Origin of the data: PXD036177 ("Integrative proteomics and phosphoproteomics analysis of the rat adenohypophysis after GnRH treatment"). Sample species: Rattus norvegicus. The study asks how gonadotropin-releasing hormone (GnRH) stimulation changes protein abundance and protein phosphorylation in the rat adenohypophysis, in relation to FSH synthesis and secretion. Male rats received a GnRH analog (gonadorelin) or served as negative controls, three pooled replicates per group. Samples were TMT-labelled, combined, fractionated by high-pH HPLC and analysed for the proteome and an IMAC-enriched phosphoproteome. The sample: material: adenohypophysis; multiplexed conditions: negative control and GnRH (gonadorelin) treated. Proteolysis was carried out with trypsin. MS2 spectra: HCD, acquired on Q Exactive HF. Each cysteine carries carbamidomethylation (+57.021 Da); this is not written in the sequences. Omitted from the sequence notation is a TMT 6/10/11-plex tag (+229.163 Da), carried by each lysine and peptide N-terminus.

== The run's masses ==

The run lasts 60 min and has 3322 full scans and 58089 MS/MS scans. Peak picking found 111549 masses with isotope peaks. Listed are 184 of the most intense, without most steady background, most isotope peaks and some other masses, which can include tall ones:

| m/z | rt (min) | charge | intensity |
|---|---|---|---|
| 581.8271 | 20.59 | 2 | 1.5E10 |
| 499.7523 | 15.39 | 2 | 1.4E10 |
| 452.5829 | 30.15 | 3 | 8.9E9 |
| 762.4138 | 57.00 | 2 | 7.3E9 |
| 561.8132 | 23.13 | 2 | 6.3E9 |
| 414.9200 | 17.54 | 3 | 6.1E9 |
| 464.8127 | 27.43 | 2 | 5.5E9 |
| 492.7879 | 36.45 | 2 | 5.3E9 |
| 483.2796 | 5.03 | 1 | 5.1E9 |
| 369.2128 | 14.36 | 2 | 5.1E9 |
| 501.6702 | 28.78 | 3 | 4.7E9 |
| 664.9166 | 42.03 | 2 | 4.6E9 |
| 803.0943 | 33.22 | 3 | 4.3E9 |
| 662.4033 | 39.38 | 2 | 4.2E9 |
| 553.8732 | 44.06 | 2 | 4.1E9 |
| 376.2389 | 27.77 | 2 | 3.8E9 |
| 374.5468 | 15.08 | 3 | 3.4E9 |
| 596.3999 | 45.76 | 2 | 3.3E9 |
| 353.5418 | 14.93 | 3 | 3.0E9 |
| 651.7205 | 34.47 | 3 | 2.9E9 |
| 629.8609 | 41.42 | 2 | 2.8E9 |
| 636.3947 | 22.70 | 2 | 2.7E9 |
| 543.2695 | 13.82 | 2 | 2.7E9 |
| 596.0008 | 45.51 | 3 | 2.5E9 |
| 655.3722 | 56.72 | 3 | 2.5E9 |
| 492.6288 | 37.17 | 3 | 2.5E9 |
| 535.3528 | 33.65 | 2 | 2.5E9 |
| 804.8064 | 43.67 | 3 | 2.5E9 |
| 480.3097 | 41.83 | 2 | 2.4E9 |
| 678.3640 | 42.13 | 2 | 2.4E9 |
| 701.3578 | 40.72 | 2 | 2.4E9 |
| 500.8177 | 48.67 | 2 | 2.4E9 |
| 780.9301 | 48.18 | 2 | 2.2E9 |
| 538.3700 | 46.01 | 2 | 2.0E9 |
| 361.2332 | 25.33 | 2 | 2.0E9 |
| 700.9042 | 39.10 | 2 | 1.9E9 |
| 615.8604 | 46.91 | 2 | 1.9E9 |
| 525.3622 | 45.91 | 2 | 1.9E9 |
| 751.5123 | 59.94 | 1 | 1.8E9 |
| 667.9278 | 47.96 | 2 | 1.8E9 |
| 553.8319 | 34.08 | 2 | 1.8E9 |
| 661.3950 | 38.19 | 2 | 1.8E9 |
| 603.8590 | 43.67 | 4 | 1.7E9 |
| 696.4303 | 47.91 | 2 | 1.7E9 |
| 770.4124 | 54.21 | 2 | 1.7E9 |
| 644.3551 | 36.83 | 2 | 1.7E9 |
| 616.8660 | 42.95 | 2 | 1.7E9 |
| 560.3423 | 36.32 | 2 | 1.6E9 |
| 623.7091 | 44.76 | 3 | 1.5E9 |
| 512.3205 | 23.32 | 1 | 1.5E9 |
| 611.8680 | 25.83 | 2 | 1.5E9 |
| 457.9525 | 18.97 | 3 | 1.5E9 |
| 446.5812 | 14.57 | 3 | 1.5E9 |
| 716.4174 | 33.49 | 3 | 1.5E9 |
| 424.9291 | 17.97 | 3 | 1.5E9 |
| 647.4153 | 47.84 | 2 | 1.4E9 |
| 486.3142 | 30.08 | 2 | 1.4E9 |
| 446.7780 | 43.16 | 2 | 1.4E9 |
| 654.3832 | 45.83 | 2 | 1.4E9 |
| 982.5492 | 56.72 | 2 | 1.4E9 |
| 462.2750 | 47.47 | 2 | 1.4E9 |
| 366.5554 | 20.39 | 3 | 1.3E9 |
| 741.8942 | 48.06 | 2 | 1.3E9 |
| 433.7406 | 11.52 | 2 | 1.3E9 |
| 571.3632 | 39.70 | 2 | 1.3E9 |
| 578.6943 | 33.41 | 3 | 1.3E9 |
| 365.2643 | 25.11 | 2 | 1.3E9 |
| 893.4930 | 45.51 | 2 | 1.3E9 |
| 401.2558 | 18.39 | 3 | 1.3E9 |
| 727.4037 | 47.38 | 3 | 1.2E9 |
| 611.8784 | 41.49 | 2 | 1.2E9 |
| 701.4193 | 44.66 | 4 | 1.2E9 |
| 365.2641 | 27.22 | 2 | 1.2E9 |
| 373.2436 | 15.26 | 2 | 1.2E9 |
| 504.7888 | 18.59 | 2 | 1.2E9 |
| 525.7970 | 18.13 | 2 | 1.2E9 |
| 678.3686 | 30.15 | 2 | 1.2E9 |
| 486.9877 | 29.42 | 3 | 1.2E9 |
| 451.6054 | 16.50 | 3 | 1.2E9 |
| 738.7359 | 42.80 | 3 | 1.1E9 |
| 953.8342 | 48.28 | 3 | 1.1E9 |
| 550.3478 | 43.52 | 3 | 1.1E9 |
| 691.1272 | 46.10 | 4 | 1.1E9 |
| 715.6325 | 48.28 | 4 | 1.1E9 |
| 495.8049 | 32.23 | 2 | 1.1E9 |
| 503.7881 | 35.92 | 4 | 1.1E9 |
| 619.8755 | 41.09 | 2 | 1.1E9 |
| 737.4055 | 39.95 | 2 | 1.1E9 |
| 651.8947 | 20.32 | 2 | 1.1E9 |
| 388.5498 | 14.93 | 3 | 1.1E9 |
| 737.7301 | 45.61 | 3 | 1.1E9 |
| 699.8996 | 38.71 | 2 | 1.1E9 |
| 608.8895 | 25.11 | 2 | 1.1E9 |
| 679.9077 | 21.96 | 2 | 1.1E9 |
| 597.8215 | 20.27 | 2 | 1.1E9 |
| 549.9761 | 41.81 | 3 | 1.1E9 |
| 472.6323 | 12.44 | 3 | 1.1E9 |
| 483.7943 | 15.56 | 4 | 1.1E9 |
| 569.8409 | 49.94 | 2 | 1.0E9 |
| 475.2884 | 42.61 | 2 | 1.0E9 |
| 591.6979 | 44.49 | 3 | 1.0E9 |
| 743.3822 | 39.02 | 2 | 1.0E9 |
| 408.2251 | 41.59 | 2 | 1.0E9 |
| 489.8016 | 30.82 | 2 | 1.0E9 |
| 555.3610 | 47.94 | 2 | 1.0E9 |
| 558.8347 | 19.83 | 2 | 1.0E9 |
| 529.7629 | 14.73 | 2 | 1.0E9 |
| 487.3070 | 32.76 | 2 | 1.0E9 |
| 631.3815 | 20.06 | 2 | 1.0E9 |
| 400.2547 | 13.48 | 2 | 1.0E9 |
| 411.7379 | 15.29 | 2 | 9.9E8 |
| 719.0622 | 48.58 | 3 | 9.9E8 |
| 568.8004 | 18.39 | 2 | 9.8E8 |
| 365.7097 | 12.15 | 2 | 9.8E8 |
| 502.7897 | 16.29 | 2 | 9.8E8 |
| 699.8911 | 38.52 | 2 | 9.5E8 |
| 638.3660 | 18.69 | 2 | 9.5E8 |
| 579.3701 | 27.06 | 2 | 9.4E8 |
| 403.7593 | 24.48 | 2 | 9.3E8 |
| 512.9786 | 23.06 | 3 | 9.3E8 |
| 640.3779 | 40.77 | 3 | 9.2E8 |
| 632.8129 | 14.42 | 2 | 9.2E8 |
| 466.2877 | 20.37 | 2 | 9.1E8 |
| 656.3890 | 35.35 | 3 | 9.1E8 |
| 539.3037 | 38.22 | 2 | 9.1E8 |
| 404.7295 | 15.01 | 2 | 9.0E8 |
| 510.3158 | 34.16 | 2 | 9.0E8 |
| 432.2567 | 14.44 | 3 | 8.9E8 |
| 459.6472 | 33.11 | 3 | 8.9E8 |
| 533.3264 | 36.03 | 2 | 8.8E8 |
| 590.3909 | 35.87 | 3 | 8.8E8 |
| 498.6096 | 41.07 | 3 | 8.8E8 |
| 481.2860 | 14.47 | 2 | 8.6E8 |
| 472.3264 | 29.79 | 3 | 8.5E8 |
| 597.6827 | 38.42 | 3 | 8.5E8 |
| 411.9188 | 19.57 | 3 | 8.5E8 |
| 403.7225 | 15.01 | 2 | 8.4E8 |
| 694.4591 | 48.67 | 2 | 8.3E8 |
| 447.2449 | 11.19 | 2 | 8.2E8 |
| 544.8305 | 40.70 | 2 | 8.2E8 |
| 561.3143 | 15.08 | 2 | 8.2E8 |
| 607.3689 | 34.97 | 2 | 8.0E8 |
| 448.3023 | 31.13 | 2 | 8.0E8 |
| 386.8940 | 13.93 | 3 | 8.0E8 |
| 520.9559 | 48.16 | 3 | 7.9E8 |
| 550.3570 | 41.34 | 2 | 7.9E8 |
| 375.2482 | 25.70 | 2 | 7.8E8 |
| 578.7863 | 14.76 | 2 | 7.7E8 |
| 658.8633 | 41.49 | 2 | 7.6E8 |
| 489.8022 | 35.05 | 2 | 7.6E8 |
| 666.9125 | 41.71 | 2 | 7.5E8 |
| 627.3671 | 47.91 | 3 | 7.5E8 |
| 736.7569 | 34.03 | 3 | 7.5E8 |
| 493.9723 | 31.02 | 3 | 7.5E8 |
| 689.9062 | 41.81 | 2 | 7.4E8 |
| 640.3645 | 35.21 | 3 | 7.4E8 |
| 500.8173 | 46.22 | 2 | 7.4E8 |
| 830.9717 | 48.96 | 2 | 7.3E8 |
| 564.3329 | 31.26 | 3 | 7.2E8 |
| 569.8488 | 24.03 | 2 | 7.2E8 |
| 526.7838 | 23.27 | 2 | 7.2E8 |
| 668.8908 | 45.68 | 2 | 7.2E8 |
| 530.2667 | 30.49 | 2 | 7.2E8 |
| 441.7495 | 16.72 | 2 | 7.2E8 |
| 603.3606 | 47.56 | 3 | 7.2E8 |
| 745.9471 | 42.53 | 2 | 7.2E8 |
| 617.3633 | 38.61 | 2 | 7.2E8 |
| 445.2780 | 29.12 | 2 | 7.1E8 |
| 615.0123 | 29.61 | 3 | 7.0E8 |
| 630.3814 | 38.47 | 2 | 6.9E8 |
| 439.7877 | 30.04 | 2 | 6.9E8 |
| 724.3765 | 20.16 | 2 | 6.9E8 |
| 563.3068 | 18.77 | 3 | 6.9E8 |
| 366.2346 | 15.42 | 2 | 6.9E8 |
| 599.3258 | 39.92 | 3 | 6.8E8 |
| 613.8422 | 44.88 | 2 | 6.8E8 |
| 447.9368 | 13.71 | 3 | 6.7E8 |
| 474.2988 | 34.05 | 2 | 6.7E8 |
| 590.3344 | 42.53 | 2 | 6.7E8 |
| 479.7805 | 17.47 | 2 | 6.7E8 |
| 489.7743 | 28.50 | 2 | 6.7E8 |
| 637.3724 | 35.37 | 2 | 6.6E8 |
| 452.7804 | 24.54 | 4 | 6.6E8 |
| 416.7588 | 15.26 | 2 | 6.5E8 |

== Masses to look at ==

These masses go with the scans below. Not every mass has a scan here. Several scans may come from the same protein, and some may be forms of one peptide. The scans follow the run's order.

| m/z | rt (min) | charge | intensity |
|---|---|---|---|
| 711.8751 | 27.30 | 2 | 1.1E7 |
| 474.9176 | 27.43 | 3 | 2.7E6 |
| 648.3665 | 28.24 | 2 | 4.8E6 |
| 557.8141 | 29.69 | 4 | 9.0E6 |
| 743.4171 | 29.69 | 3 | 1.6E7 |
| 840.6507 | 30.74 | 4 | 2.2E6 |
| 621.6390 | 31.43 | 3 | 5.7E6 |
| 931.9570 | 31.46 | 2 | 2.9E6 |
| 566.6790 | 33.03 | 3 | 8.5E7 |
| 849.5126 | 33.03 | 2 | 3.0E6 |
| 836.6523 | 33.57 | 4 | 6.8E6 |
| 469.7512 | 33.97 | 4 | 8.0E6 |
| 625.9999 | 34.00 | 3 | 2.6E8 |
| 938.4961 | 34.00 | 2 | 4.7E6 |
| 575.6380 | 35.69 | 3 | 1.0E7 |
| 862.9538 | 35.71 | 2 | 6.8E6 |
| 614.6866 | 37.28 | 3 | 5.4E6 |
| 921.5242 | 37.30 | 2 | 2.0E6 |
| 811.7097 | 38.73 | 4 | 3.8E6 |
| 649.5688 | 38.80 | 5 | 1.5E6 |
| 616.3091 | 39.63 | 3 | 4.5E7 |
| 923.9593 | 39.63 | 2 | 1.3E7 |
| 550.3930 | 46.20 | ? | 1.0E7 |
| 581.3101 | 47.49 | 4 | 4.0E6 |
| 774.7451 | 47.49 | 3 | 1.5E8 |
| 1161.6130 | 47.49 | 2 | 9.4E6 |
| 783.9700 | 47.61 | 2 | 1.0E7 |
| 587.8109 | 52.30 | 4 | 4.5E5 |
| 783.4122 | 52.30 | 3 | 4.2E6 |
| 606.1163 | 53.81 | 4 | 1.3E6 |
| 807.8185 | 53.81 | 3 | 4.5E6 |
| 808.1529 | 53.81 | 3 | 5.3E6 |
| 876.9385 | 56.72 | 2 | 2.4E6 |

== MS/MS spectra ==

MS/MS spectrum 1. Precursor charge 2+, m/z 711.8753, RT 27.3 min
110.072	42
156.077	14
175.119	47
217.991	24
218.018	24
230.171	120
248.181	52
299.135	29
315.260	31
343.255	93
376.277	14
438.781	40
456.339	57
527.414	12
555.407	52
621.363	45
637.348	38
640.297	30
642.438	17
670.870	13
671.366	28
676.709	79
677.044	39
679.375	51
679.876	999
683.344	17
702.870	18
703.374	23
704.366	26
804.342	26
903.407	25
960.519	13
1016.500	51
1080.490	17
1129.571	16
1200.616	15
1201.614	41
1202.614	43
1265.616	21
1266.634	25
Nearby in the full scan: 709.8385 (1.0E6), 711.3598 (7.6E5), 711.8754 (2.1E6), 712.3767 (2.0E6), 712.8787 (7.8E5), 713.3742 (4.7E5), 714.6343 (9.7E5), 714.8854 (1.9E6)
Proposed sequence: LLVSM[Oxidation]CQGNR
Probability: 99%
Peak assignments:
175.119	y1
1080.490	y9
343.255	b1
456.339	b2
555.407	b3
642.438	b4
804.342	y7-CH4SO
903.407	y8-CH4SO
1016.500	y9-CH4SO
315.260	a1
527.414	a3
679.876	p-CH4SO(2+)
702.870	p-H2O(2+)
230.171	whole tag
703.374	p-H2O(2+) isotope

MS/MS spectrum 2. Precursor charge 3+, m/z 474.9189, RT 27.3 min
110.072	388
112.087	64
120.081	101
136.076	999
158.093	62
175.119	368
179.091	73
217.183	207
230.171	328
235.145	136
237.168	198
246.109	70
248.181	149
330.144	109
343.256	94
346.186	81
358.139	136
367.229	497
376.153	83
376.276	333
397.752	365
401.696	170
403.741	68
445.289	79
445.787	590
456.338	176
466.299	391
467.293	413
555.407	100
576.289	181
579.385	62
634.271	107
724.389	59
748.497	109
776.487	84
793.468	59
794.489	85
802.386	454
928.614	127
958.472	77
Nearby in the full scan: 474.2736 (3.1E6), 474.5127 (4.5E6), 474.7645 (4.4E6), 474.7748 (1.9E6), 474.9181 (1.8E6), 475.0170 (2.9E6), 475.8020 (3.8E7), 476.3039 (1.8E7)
The same neutral mass as scan 1, at another charge and at about the same time. Recurring here: scan 1's b1, b2, b3 and y1.
Proposed sequence: LLVSM[Oxidation]CQGNR
Probability: 90%
Peak assignments:
175.119	y1
346.186	y3
634.271	y5
343.256	b1
456.338	b2
555.407	b3
158.093	y1-NH3
112.087	R-NH3 immonium
230.171	whole tag
Further peaks fit a co-eluting peptide: HVLSGTLGVPEHTYR/4 at m/z 474.51, with b2 466.299, y4 576.289, b3 579.385, y6 802.386, y8 958.472

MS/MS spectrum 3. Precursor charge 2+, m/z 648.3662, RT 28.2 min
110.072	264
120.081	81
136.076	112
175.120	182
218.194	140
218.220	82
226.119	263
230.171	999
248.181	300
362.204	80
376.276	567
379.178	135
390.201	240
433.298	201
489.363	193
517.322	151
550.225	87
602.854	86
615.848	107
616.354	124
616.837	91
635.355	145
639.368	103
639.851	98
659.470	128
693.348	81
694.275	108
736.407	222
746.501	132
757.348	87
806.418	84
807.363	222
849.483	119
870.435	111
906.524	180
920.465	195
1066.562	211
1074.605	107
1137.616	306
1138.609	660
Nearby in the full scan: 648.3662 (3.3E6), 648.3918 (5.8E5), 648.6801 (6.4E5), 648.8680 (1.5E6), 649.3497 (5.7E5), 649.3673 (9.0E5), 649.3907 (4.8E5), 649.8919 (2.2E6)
Proposed sequence: CCSGILK
Probability: 99%
Peak assignments:
376.276	y1
489.363	y2
659.470	y4
746.501	y5
906.524	y6
390.201	b1
550.225	b2
694.275	b4
807.363	b5
920.465	b6
362.204	a1
639.368	p-H2O(2+)
639.851	p-NH3(2+)
230.171	whole tag

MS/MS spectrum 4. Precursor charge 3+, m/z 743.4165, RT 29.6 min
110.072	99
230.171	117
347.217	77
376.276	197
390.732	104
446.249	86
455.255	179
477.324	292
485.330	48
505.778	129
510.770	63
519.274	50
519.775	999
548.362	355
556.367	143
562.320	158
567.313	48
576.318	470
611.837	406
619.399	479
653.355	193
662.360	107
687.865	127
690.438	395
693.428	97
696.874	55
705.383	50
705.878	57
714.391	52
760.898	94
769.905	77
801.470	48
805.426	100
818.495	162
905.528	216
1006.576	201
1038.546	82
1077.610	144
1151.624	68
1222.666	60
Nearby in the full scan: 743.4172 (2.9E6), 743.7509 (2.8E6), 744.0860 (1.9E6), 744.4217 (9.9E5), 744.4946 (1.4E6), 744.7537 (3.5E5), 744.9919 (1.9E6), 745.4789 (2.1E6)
Proposed sequence: AALAHSEEIATSQAAATK
Probability: 99%
Peak assignments:
376.276	y1
477.324	y2
548.362	y3
619.399	y4
690.438	y5
818.495	y6
905.528	y7
1006.576	y8
1077.610	y9
485.330	b3
556.367	b4
693.428	b5
347.217	b5(2+)
390.732	b6(2+)
455.255	b7(2+)
1038.546	b8
519.775	b8(2+)
1151.624	b9
576.318	b9(2+)
1222.666	b10
611.837	b10(2+)
662.360	b11(2+)
705.878	b12(2+)
769.905	b13(2+)
805.426	b14(2+)
801.470	y6-NH3
446.249	b7-H2O(2+)
510.770	b8-H2O(2+)
567.313	b9-H2O(2+)
653.355	b11-H2O(2+)
696.874	b12-H2O(2+)
760.898	b13-H2O(2+)
110.072	H immonium
230.171	whole tag

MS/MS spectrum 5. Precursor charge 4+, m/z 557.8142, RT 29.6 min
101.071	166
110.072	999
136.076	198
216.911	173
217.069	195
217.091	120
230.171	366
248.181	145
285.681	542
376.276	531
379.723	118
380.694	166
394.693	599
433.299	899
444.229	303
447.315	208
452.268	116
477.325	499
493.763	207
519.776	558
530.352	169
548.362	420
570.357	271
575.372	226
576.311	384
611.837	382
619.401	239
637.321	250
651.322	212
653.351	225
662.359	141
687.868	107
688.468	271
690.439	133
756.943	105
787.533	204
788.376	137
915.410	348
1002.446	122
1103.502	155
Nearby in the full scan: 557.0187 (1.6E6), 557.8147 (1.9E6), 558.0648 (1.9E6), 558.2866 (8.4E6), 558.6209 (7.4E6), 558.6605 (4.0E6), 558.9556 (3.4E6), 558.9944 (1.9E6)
The same neutral mass as scan 4, at another charge and at about the same time. Shared peaks include scan 4's b9(2+), b10(2+), b11(2+), y1, y2, y3, y4 and y5.
Proposed sequence: AALAHSEEIATSQAAATK
Probability: 99%
Peak assignments:
376.276	y1
477.325	y2
548.362	y3
619.401	y4
690.439	y5
519.776	b8(2+)
576.311	b9(2+)
611.837	b10(2+)
662.359	b11(2+)
530.352	y3-H2O
653.351	b11-H2O(2+)
101.071	Q immonium
110.072	H immonium
230.171	whole tag

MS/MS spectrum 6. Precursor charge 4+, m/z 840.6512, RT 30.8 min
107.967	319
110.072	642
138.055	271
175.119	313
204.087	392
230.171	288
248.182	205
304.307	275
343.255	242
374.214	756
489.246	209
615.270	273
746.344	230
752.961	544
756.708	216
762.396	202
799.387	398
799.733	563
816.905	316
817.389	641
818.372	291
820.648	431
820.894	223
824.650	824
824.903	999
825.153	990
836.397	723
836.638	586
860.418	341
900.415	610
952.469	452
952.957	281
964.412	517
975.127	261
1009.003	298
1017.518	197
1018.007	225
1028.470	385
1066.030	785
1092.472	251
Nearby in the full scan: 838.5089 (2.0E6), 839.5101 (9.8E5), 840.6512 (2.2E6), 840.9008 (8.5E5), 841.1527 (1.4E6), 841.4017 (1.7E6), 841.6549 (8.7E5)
Proposed sequence: LLVSMCQGNRDESPSINHQM[Oxidation]AQEDAQR
Probability: 99%
Peak assignments:
175.119	y1
374.214	y3
489.246	y4
746.344	y6
817.389	y7
964.412	y8
1092.472	y9
615.270	y10(2+)
343.255	b1
816.905	b12(2+)
860.418	b13(2+)
952.469	b15(2+)
1009.003	b16(2+)
1066.030	b17(2+)
756.708	b18(3+)
799.387	b19(3+)
900.415	y8-CH4SO
1028.470	y9-CH4SO
824.650	p-CH4SO(4+)
836.397	p-NH3(4+)
110.072	H immonium
230.171	whole tag
824.903	p-CH4SO(4+) isotope
825.153	p-CH4SO(4+) 2nd isotope

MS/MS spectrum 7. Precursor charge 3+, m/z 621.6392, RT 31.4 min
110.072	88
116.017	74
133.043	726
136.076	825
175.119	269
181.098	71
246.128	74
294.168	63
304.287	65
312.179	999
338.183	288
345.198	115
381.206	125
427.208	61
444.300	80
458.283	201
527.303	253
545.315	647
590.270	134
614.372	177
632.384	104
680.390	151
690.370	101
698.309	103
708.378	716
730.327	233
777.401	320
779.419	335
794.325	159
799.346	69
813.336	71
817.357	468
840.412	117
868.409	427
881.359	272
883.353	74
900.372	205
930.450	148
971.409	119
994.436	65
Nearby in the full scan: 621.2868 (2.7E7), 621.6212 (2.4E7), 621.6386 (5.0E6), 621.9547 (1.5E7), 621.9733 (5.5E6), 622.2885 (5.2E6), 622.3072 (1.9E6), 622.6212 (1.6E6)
Proposed sequence: TLSTM[Oxidation]IASDTSGDYR
Probability: 99%
Peak assignments:
175.119	y1
338.183	y2
698.309	y6
813.336	y7
900.372	y8
971.409	y9
444.300	b2
632.384	b4
779.419	b5
883.353	y8-NH3
614.372	b4-H2O
136.076	Y immonium
Further peaks fit a co-eluting peptide: DLSYCLSGM[Oxidation]YDHR/3 at m/z 621.29, with y2 312.179, y3 427.208, b2 458.283, b3 545.315, y4 590.270, b4 708.378, y6 794.325, b5 868.409, y7 881.359, y8 994.436

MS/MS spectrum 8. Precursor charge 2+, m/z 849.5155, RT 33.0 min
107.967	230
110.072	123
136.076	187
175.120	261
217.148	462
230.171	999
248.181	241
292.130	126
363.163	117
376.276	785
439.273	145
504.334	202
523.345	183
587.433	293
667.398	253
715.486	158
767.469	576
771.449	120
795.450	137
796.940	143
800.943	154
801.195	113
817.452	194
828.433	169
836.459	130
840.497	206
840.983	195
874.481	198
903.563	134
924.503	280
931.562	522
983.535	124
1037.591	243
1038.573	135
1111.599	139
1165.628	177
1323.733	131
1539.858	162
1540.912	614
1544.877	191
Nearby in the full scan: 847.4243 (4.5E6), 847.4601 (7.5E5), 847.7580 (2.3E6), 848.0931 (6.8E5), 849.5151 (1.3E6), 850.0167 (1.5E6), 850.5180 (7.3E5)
Proposed sequence: KQSEPFFK
Probability: 99%
Peak assignments:
376.276	y1
523.345	y2
767.469	y4
983.535	y6
1111.599	y7
587.433	b1
715.486	b2
931.562	b4
903.563	a4
230.171	whole tag

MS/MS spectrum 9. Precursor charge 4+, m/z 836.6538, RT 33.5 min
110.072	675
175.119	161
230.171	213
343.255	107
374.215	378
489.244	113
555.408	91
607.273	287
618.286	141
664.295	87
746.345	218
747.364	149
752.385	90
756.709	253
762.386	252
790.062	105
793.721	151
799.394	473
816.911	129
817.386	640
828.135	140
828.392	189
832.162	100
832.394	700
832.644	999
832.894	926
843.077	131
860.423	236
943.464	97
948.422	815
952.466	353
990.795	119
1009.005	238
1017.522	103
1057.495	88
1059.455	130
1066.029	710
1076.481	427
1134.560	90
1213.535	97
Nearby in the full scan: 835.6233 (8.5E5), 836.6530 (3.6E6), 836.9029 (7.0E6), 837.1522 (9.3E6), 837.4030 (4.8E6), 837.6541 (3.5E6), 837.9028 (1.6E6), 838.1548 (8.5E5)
Against scan 6, this peptide measures about 15.99 Da lighter. The peaks in common include scan 6's b17(2+), b18(3+), b19(3+), y1, y3, y4, y6 and y7. Shifted by that mass, divided by the ion's charge: that scan's y8 to 948.422, y9 to 1076.481, y10(2+) to 607.273.
Proposed sequence: LLVSMCQGNRDESPSINHQMAQEDAQR
Probability: 99%
Peak assignments:
175.119	y1
374.215	y3
489.244	y4
618.286	y5
746.345	y6
817.386	y7
948.422	y8
1076.481	y9
1213.535	y10
607.273	y10(2+)
664.295	y11(2+)
343.255	b1
555.408	b3
752.385	b11(2+)
816.911	b12(2+)
860.423	b13(2+)
952.466	b15(2+)
1009.005	b16(2+)
1066.029	b17(2+)
1134.560	b18(2+)
756.709	b18(3+)
799.394	b19(3+)
843.077	b20(3+)
990.795	b24(3+)
1059.455	y9-NH3
943.464	b15-H2O(2+)
832.394	p-NH3(4+)
110.072	H immonium
230.171	whole tag
832.644	p-NH3(4+) isotope
832.894	p-NH3(4+) 2nd isotope

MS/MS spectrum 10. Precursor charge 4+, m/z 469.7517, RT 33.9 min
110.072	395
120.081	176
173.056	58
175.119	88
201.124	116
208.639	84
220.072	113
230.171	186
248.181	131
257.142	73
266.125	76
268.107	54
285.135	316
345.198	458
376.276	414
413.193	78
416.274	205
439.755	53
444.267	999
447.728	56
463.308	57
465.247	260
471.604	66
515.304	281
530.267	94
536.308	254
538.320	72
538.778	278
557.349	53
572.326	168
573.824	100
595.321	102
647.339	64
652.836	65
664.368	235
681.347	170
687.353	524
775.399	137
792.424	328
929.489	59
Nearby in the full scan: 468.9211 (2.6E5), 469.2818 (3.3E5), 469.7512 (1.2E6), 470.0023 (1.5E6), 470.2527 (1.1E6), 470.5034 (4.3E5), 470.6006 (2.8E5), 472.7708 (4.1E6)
Proposed sequence: DVAGDIFHQQCK
Probability: 99%
Peak assignments:
376.276	y1
536.308	y2
664.368	y3
792.424	y4
929.489	y5
465.247	y5(2+)
538.778	y6(2+)
595.321	y7(2+)
652.836	y8(2+)
681.347	y9(2+)
345.198	b1
444.267	b2
515.304	b3
572.326	b4
687.353	b5
647.339	y3-NH3
775.399	y4-NH3
530.267	y6-NH3(2+)
416.274	a2
173.056	GD internal
257.142	FH-CO internal
266.125	HQ internal
285.135	FH internal
413.193	FHQ internal
110.072	H immonium
120.081	F immonium
230.171	whole tag

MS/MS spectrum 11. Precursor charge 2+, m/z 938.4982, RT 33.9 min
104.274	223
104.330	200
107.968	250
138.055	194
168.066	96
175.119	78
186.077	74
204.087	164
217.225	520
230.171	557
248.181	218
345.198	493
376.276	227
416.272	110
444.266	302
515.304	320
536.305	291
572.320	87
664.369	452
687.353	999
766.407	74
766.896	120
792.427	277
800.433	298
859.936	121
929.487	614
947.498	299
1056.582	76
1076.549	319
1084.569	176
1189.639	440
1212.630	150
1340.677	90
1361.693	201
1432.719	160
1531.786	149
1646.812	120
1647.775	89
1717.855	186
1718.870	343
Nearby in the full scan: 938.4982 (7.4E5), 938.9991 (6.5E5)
Same neutral mass as scan 10, in a different charge state and at about the same time. Shared peaks include scan 10's b3, b4, b5, y1, y2, y3, y4 and y5.
Proposed sequence: DVAGDIFHQQCK
Probability: 99%
Peak assignments:
376.276	y1
536.305	y2
664.369	y3
792.427	y4
929.487	y5
1076.549	y6
1189.639	y7
1361.693	y9
1432.719	y10
1531.786	y11
766.407	y11(2+)
345.198	b1
444.266	b2
515.304	b3
572.320	b4
687.353	b5
800.433	b6
947.498	b7
1084.569	b8
1212.630	b9
1340.677	b10
416.272	a2
230.171	whole tag

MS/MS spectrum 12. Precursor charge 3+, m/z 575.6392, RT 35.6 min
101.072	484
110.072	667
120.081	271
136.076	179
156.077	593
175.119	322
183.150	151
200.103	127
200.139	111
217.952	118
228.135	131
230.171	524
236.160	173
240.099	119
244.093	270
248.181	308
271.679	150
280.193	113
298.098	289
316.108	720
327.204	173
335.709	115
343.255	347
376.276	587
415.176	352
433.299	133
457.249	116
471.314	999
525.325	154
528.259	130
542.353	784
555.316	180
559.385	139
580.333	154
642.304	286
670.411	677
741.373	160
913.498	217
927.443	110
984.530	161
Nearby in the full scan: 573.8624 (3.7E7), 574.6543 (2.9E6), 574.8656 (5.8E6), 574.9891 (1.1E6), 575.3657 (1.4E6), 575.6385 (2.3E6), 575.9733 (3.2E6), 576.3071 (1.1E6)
Proposed sequence: LQAQQDAVNIVCH
Probability: 99%
Peak assignments:
156.077	y1
316.108	y2
415.176	y3
528.259	y4
642.304	y5
741.373	y6
927.443	y8
343.255	b1
471.314	b2
542.353	b3
670.411	b4
913.498	b6
984.530	b7
298.098	y2-H2O
525.325	b3-NH3
200.103	QA internal
200.139	NI-CO internal
228.135	NI internal
244.093	QD internal
327.204	VNI internal
101.072	Q immonium
110.072	H immonium
230.171	whole tag

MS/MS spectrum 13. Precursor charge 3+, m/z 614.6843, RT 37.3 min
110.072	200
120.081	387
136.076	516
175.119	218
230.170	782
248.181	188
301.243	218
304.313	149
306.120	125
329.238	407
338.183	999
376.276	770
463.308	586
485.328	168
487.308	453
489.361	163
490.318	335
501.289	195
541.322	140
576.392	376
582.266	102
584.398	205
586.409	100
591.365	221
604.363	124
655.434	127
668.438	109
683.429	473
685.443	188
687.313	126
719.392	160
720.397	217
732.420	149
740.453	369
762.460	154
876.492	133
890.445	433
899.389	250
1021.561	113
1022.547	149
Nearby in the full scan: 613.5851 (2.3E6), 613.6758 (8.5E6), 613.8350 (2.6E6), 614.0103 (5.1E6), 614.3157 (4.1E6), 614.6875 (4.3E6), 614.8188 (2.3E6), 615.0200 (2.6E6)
Proposed sequence: SGLPVGPENGELSK
Probability: 99%
Peak assignments:
376.276	y1
463.308	y2
576.392	y3
762.460	y5
876.492	y6
487.308	b3
683.429	b5
740.453	b6
655.434	a5
230.170	whole tag

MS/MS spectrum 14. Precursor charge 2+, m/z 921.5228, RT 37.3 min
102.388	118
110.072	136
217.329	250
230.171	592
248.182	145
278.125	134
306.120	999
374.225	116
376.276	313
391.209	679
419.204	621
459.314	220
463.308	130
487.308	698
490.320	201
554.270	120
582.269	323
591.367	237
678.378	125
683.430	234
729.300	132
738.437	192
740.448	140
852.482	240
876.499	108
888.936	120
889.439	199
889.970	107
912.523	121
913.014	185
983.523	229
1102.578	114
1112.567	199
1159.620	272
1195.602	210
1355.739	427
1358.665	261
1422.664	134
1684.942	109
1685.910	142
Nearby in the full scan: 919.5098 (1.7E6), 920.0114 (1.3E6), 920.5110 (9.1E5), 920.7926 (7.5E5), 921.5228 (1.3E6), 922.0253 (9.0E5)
Same neutral mass as scan 13, at another charge and at about the same time. The peaks in common include scan 13's b3, b5, b6, y1, y2 and y6.
Proposed sequence: SGLPVGPENGELSK
Probability: 99%
Peak assignments:
376.276	y1
463.308	y2
876.499	y6
1159.620	y9
1355.739	y11
678.378	y11(2+)
374.225	b2
487.308	b3
683.430	b5
740.448	b6
459.314	a3
912.523	p-H2O(2+)
913.014	p-NH3(2+)
230.171	whole tag

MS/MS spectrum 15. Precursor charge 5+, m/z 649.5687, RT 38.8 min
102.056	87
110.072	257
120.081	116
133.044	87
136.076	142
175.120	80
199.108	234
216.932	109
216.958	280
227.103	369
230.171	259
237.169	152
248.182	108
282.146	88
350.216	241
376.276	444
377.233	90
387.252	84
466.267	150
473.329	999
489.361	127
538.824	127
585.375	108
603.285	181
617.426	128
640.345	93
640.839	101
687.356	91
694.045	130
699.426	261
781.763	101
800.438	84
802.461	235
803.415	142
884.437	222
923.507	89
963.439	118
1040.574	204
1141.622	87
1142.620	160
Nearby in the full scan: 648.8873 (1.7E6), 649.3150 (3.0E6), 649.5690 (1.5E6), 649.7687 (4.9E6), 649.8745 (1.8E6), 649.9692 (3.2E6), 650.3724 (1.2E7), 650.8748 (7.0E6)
Proposed sequence: KADTTTPTTIDPIHEPPSLAPEPK
Probability: 90%
Peak assignments:
376.276	y1
473.329	y2
237.169	y2(2+)
699.426	y4
350.216	y4(2+)
387.252	b3(2+)
538.824	b6(2+)
802.461	b11(2+)
1040.574	b15(2+)
694.045	b15(3+)
199.108	TP internal
227.103	EP internal
282.146	PPS internal
466.267	PPSLA internal
102.056	E immonium
110.072	H immonium
230.171	whole tag

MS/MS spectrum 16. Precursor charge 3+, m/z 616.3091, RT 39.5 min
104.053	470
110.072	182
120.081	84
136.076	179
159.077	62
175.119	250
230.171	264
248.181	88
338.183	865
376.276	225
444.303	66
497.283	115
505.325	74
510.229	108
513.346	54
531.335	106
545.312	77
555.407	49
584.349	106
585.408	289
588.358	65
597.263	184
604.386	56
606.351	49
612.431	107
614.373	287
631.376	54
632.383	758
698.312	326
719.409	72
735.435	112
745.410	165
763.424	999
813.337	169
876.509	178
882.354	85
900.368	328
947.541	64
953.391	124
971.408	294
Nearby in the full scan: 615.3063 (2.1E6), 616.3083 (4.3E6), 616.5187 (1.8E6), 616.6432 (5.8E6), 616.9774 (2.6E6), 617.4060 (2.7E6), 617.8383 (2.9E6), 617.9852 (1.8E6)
Compared with scan 7, the neutral mass is about 15.99 Da lighter. Shared peaks include scan 7's b2, b4, y1, y2, y6, y7, y8 and y9. Moved by the same mass: that scan's b5 to 763.424.
Proposed sequence: TLSTMIASDTSGDYR
Probability: 99%
Peak assignments:
175.119	y1
338.183	y2
510.229	y4
597.263	y5
698.312	y6
813.337	y7
900.368	y8
971.408	y9
444.303	b2
531.335	b3
632.383	b4
763.424	b5
876.509	b6
947.541	b7
882.354	y8-H2O
953.391	y9-H2O
614.373	b4-H2O
745.410	b5-H2O
604.386	a4
159.077	AS internal
104.053	M immonium
136.076	Y immonium
230.171	whole tag

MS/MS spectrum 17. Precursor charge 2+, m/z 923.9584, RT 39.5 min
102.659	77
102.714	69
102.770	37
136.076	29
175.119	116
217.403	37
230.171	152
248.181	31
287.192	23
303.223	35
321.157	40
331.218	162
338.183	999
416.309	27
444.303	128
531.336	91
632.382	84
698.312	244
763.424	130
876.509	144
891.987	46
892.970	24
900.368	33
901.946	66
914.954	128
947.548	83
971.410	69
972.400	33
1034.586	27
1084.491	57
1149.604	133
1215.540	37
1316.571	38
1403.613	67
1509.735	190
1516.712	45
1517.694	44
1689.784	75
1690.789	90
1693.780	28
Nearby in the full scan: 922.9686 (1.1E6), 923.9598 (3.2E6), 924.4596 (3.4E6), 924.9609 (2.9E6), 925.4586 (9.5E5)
The same neutral mass as scan 16, at another charge and at about the same time. Shared peaks include scan 16's b5, b6, b7, y1, y2, y6, y8 and y9.
Proposed sequence: TLSTMIASDTSGDYR
Probability: 99%
Peak assignments:
175.119	y1
338.183	y2
698.312	y6
900.368	y8
971.410	y9
1084.491	y10
1215.540	y11
1316.571	y12
1403.613	y13
1516.712	y14
331.218	b1
444.303	b2
531.336	b3
632.382	b4
763.424	b5
876.509	b6
947.548	b7
1034.586	b8
1149.604	b9
1509.735	b13
321.157	y2-NH3
303.223	a1
416.309	a2
914.954	p-H2O(2+)
136.076	Y immonium
230.171	whole tag

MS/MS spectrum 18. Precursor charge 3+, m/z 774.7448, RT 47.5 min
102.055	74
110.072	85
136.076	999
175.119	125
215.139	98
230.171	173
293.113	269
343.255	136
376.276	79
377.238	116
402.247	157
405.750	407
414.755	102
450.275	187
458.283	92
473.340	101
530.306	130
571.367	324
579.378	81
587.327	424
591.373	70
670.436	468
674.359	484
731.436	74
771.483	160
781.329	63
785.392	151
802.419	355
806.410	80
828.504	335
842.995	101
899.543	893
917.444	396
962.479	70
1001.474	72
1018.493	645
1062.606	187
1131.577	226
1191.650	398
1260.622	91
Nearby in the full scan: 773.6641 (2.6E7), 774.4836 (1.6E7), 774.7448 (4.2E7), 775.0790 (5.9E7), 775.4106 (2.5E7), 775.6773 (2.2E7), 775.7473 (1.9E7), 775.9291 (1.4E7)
Proposed sequence: DLLVTGAYEITDQSGGAGGLR
Probability: 98%
Peak assignments:
175.119	y1
402.247	y4
530.306	y6
587.327	y7
674.359	y8
802.419	y9
917.444	y10
1018.493	y11
1131.577	y12
1260.622	y13
458.283	b2
571.367	b3
670.436	b4
771.483	b5
828.504	b6
899.543	b7
1062.606	b8
1191.650	b9
785.392	y9-NH3
1001.474	y11-NH3
215.139	IT internal
293.113	YE internal
102.055	E immonium
136.076	Y immonium
230.171	whole tag

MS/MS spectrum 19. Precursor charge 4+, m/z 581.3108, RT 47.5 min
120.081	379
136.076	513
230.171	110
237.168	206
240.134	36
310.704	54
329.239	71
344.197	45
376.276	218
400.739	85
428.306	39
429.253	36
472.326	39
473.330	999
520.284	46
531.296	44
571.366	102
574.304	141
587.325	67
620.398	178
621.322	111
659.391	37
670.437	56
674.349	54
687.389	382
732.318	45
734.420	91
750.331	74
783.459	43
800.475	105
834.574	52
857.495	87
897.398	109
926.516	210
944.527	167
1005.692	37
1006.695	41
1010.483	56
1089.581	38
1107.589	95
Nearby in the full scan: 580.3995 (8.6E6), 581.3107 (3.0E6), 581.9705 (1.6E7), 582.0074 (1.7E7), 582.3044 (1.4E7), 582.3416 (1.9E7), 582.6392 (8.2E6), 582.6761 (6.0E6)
Same neutral mass as scan 18, in a different charge state and at about the same time. The peaks in common include scan 18's b3, b4, y7 and y8.
Proposed sequence: DLLVTGAYEITDQSGGAGGLR
Probability: 60%
Peak assignments:
587.325	y7
674.349	y8
571.366	b3
670.437	b4
136.076	Y immonium
230.171	whole tag

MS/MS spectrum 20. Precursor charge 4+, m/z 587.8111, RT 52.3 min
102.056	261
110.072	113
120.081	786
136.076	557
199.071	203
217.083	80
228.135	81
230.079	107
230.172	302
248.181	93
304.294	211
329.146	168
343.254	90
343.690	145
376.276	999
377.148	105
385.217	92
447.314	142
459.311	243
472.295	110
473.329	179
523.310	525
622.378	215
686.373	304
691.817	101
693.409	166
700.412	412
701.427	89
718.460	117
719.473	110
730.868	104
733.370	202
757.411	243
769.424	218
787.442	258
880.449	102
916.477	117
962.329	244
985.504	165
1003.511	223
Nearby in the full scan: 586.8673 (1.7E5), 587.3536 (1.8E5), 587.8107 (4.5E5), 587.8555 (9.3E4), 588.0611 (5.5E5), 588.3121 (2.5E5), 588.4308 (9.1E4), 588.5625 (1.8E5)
Proposed sequence: LEDLSESIVNDFAYM[Oxidation]K
Probability: 99%
Peak assignments:
376.276	y1
523.310	y2
686.373	y3
343.690	y3(2+)
757.411	y4
343.254	b1
472.295	b2
700.412	b4
787.442	b5
916.477	b6
1003.511	b7
459.311	y2-CH4SO
622.378	y3-CH4SO
693.409	y4-CH4SO
769.424	b5-H2O
985.504	b7-H2O
199.071	SE-H2O internal
217.083	SE internal
230.079	ND internal
329.146	VND internal
377.148	NDF internal
102.056	E immonium
120.081	F immonium
136.076	Y immonium
230.172	whole tag

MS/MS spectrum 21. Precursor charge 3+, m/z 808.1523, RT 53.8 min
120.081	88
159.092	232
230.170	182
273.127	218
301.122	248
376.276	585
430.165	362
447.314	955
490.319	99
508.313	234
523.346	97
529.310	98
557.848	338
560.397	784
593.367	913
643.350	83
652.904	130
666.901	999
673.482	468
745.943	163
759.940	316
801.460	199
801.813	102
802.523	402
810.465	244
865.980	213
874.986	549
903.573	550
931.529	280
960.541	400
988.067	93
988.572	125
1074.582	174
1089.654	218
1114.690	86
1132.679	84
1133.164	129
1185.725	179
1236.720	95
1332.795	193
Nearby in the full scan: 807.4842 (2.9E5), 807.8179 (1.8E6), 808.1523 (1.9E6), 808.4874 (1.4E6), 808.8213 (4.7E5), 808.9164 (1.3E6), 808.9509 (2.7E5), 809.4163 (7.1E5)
Proposed sequence: LKGEEVAFWTELLAK isolated at M+1
Probability: 99%
Peak assignments:
376.276	y1
447.314	y2
560.397	y3
673.482	y4
802.523	y5
903.573	y6
1089.654	y7
1236.720	y8
508.313	b5(2+)
1114.690	b6
557.848	b6(2+)
1185.725	b7
593.367	b7(2+)
1332.795	b8
666.901	b8(2+)
759.940	b9(2+)
810.465	b10(2+)
874.986	b11(2+)
931.529	b12(2+)
988.067	b13(2+)
801.460	b10-H2O(2+)
865.980	b11-H2O(2+)
801.813	p-H2O(3+)
120.081	F immonium
159.092	W immonium
230.170	whole tag
988.572	b13(2+) isotope

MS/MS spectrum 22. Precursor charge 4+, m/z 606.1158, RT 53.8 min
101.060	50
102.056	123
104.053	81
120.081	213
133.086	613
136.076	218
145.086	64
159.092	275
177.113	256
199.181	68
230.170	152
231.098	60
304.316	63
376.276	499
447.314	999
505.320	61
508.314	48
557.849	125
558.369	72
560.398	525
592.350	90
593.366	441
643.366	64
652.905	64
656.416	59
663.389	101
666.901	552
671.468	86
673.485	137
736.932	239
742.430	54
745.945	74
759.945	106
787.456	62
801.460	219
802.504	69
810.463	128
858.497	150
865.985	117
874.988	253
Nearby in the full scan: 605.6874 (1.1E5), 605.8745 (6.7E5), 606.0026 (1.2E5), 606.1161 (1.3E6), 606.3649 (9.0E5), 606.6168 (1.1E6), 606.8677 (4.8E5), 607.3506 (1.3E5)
Proposed sequence: LKGEEVAFWTELLAK
Probability: 99%
Peak assignments:
376.276	y1
447.314	y2
560.398	y3
673.485	y4
508.314	b5(2+)
557.849	b6(2+)
593.366	b7(2+)
666.901	b8(2+)
759.945	b9(2+)
810.463	b10(2+)
874.988	b11(2+)
801.460	b10-H2O(2+)
865.985	b11-H2O(2+)
231.098	TE internal
102.056	E immonium
120.081	F immonium
159.092	W immonium
230.170	whole tag

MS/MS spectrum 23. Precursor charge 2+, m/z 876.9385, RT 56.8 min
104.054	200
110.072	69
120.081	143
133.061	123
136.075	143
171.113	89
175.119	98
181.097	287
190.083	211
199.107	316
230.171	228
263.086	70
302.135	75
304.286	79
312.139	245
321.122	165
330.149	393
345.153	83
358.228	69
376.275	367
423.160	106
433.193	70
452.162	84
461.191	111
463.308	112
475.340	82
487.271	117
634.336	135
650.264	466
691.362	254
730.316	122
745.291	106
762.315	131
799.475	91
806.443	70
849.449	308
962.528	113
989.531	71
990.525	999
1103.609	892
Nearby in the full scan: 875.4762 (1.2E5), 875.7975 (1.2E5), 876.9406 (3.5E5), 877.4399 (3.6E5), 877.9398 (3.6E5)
Proposed sequence: QEFGWIIPTMMGN
Probability: 99%
Peak assignments:
133.061	y1
190.083	y2
321.122	y3
452.162	y4
650.264	y6
358.228	b1
487.271	b2
634.336	b3
691.362	b4
990.525	b6
1103.609	b7
962.528	a6
171.113	PT-CO internal
181.097	PT-H2O internal
199.107	PT internal
263.086	MM internal
312.139	PTM-H2O internal
330.149	PTM internal
461.191	PTMM internal
104.054	M immonium
120.081	F immonium
230.171	whole tag

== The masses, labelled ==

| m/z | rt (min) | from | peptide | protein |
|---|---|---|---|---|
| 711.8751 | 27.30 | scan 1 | LLVSM[Oxidation]CQGNR | Anxa7 |
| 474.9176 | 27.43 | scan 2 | LLVSM[Oxidation]CQGNR | Anxa7 |
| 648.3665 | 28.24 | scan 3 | CCSGILK | Brd4 |
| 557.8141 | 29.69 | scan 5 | AALAHSEEIATSQAAATK | Plec |
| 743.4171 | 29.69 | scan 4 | AALAHSEEIATSQAAATK | Plec |
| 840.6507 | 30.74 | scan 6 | LLVSMCQGNRDESPSINHQM[Oxidation]AQEDAQR | Anxa7 |
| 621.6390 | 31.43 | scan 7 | TLSTM[Oxidation]IASDTSGDYR | Anxa7 |
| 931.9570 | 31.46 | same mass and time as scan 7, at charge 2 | TLSTM[Oxidation]IASDTSGDYR | Anxa7 |
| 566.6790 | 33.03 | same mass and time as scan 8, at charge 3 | KQSEPFFK | G6pdx |
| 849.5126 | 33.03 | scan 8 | KQSEPFFK | G6pdx |
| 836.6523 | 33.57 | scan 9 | LLVSMCQGNRDESPSINHQMAQEDAQR | Anxa7 |
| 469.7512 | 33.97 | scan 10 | DVAGDIFHQQCK | G6pdx |
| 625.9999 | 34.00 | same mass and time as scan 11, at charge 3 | DVAGDIFHQQCK | G6pdx |
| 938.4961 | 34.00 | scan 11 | DVAGDIFHQQCK | G6pdx |
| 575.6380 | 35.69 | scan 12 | LQAQQDAVNIVCH | Psmd4 |
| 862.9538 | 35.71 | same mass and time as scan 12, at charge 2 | LQAQQDAVNIVCH | Psmd4 |
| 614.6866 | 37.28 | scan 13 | SGLPVGPENGELSK | Srpra |
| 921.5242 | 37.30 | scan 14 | SGLPVGPENGELSK | Srpra |
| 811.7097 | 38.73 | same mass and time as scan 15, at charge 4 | KADTTTPTTIDPIHEPPSLAPEPK | Brd4 |
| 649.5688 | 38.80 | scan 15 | KADTTTPTTIDPIHEPPSLAPEPK | Brd4 |
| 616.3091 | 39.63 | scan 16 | TLSTMIASDTSGDYR | Anxa7 |
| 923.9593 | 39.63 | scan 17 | TLSTMIASDTSGDYR | Anxa7 |
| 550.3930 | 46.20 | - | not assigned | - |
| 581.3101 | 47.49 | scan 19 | DLLVTGAYEITDQSGGAGGLR (uncertain) | Tmed10, if the peptide is right |
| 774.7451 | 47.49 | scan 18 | DLLVTGAYEITDQSGGAGGLR | Tmed10 |
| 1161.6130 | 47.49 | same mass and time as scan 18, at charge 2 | DLLVTGAYEITDQSGGAGGLR | Tmed10 |
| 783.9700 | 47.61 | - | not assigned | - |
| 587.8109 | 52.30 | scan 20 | LEDLSESIVNDFAYM[Oxidation]K | Tmed10 |
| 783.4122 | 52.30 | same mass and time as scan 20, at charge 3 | LEDLSESIVNDFAYM[Oxidation]K | Tmed10 |
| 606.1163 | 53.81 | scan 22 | LKGEEVAFWTELLAK | Ces1c |
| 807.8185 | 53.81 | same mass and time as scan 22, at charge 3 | LKGEEVAFWTELLAK | Ces1c |
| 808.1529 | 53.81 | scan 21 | LKGEEVAFWTELLAK isolated at M+1 | Ces1c |
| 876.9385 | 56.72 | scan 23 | QEFGWIIPTMMGN | Ces1c |

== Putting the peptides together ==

- Scans 1, 2, 6, 7, 9, 16 and 17: 3 peptides of Annexin (Anxa7, F7F6D1). These scans cover residues 331-357 and 474-488 of its 497 residues.
- Scans 3 and 15: 2 peptides of Bromodomain containing 4 (Brd4, D3ZGX8). These scans cover residues 541-564 and 606-612 of its 1619 residues.
- Scans 8, 10 and 11: 2 peptides of Glucose-6-phosphate 1-dehydrogenase (G6pdx, P05370). These scans cover residues 82-89 and 375-386 of its 515 residues.
- Scans 18 and 20: 2 peptides of Transmembrane emp24 domain-containing protein 10 (Tmed10, Q63584). These scans cover residues 51-71 and 154-169 of its 219 residues. Scan 19 may belong here too.
- Scans 21, 22 and 23: 2 peptides of Carboxylesterase 1C (Ces1c, P10959). These scans cover residues 339-351 and 524-538 of its 549 residues.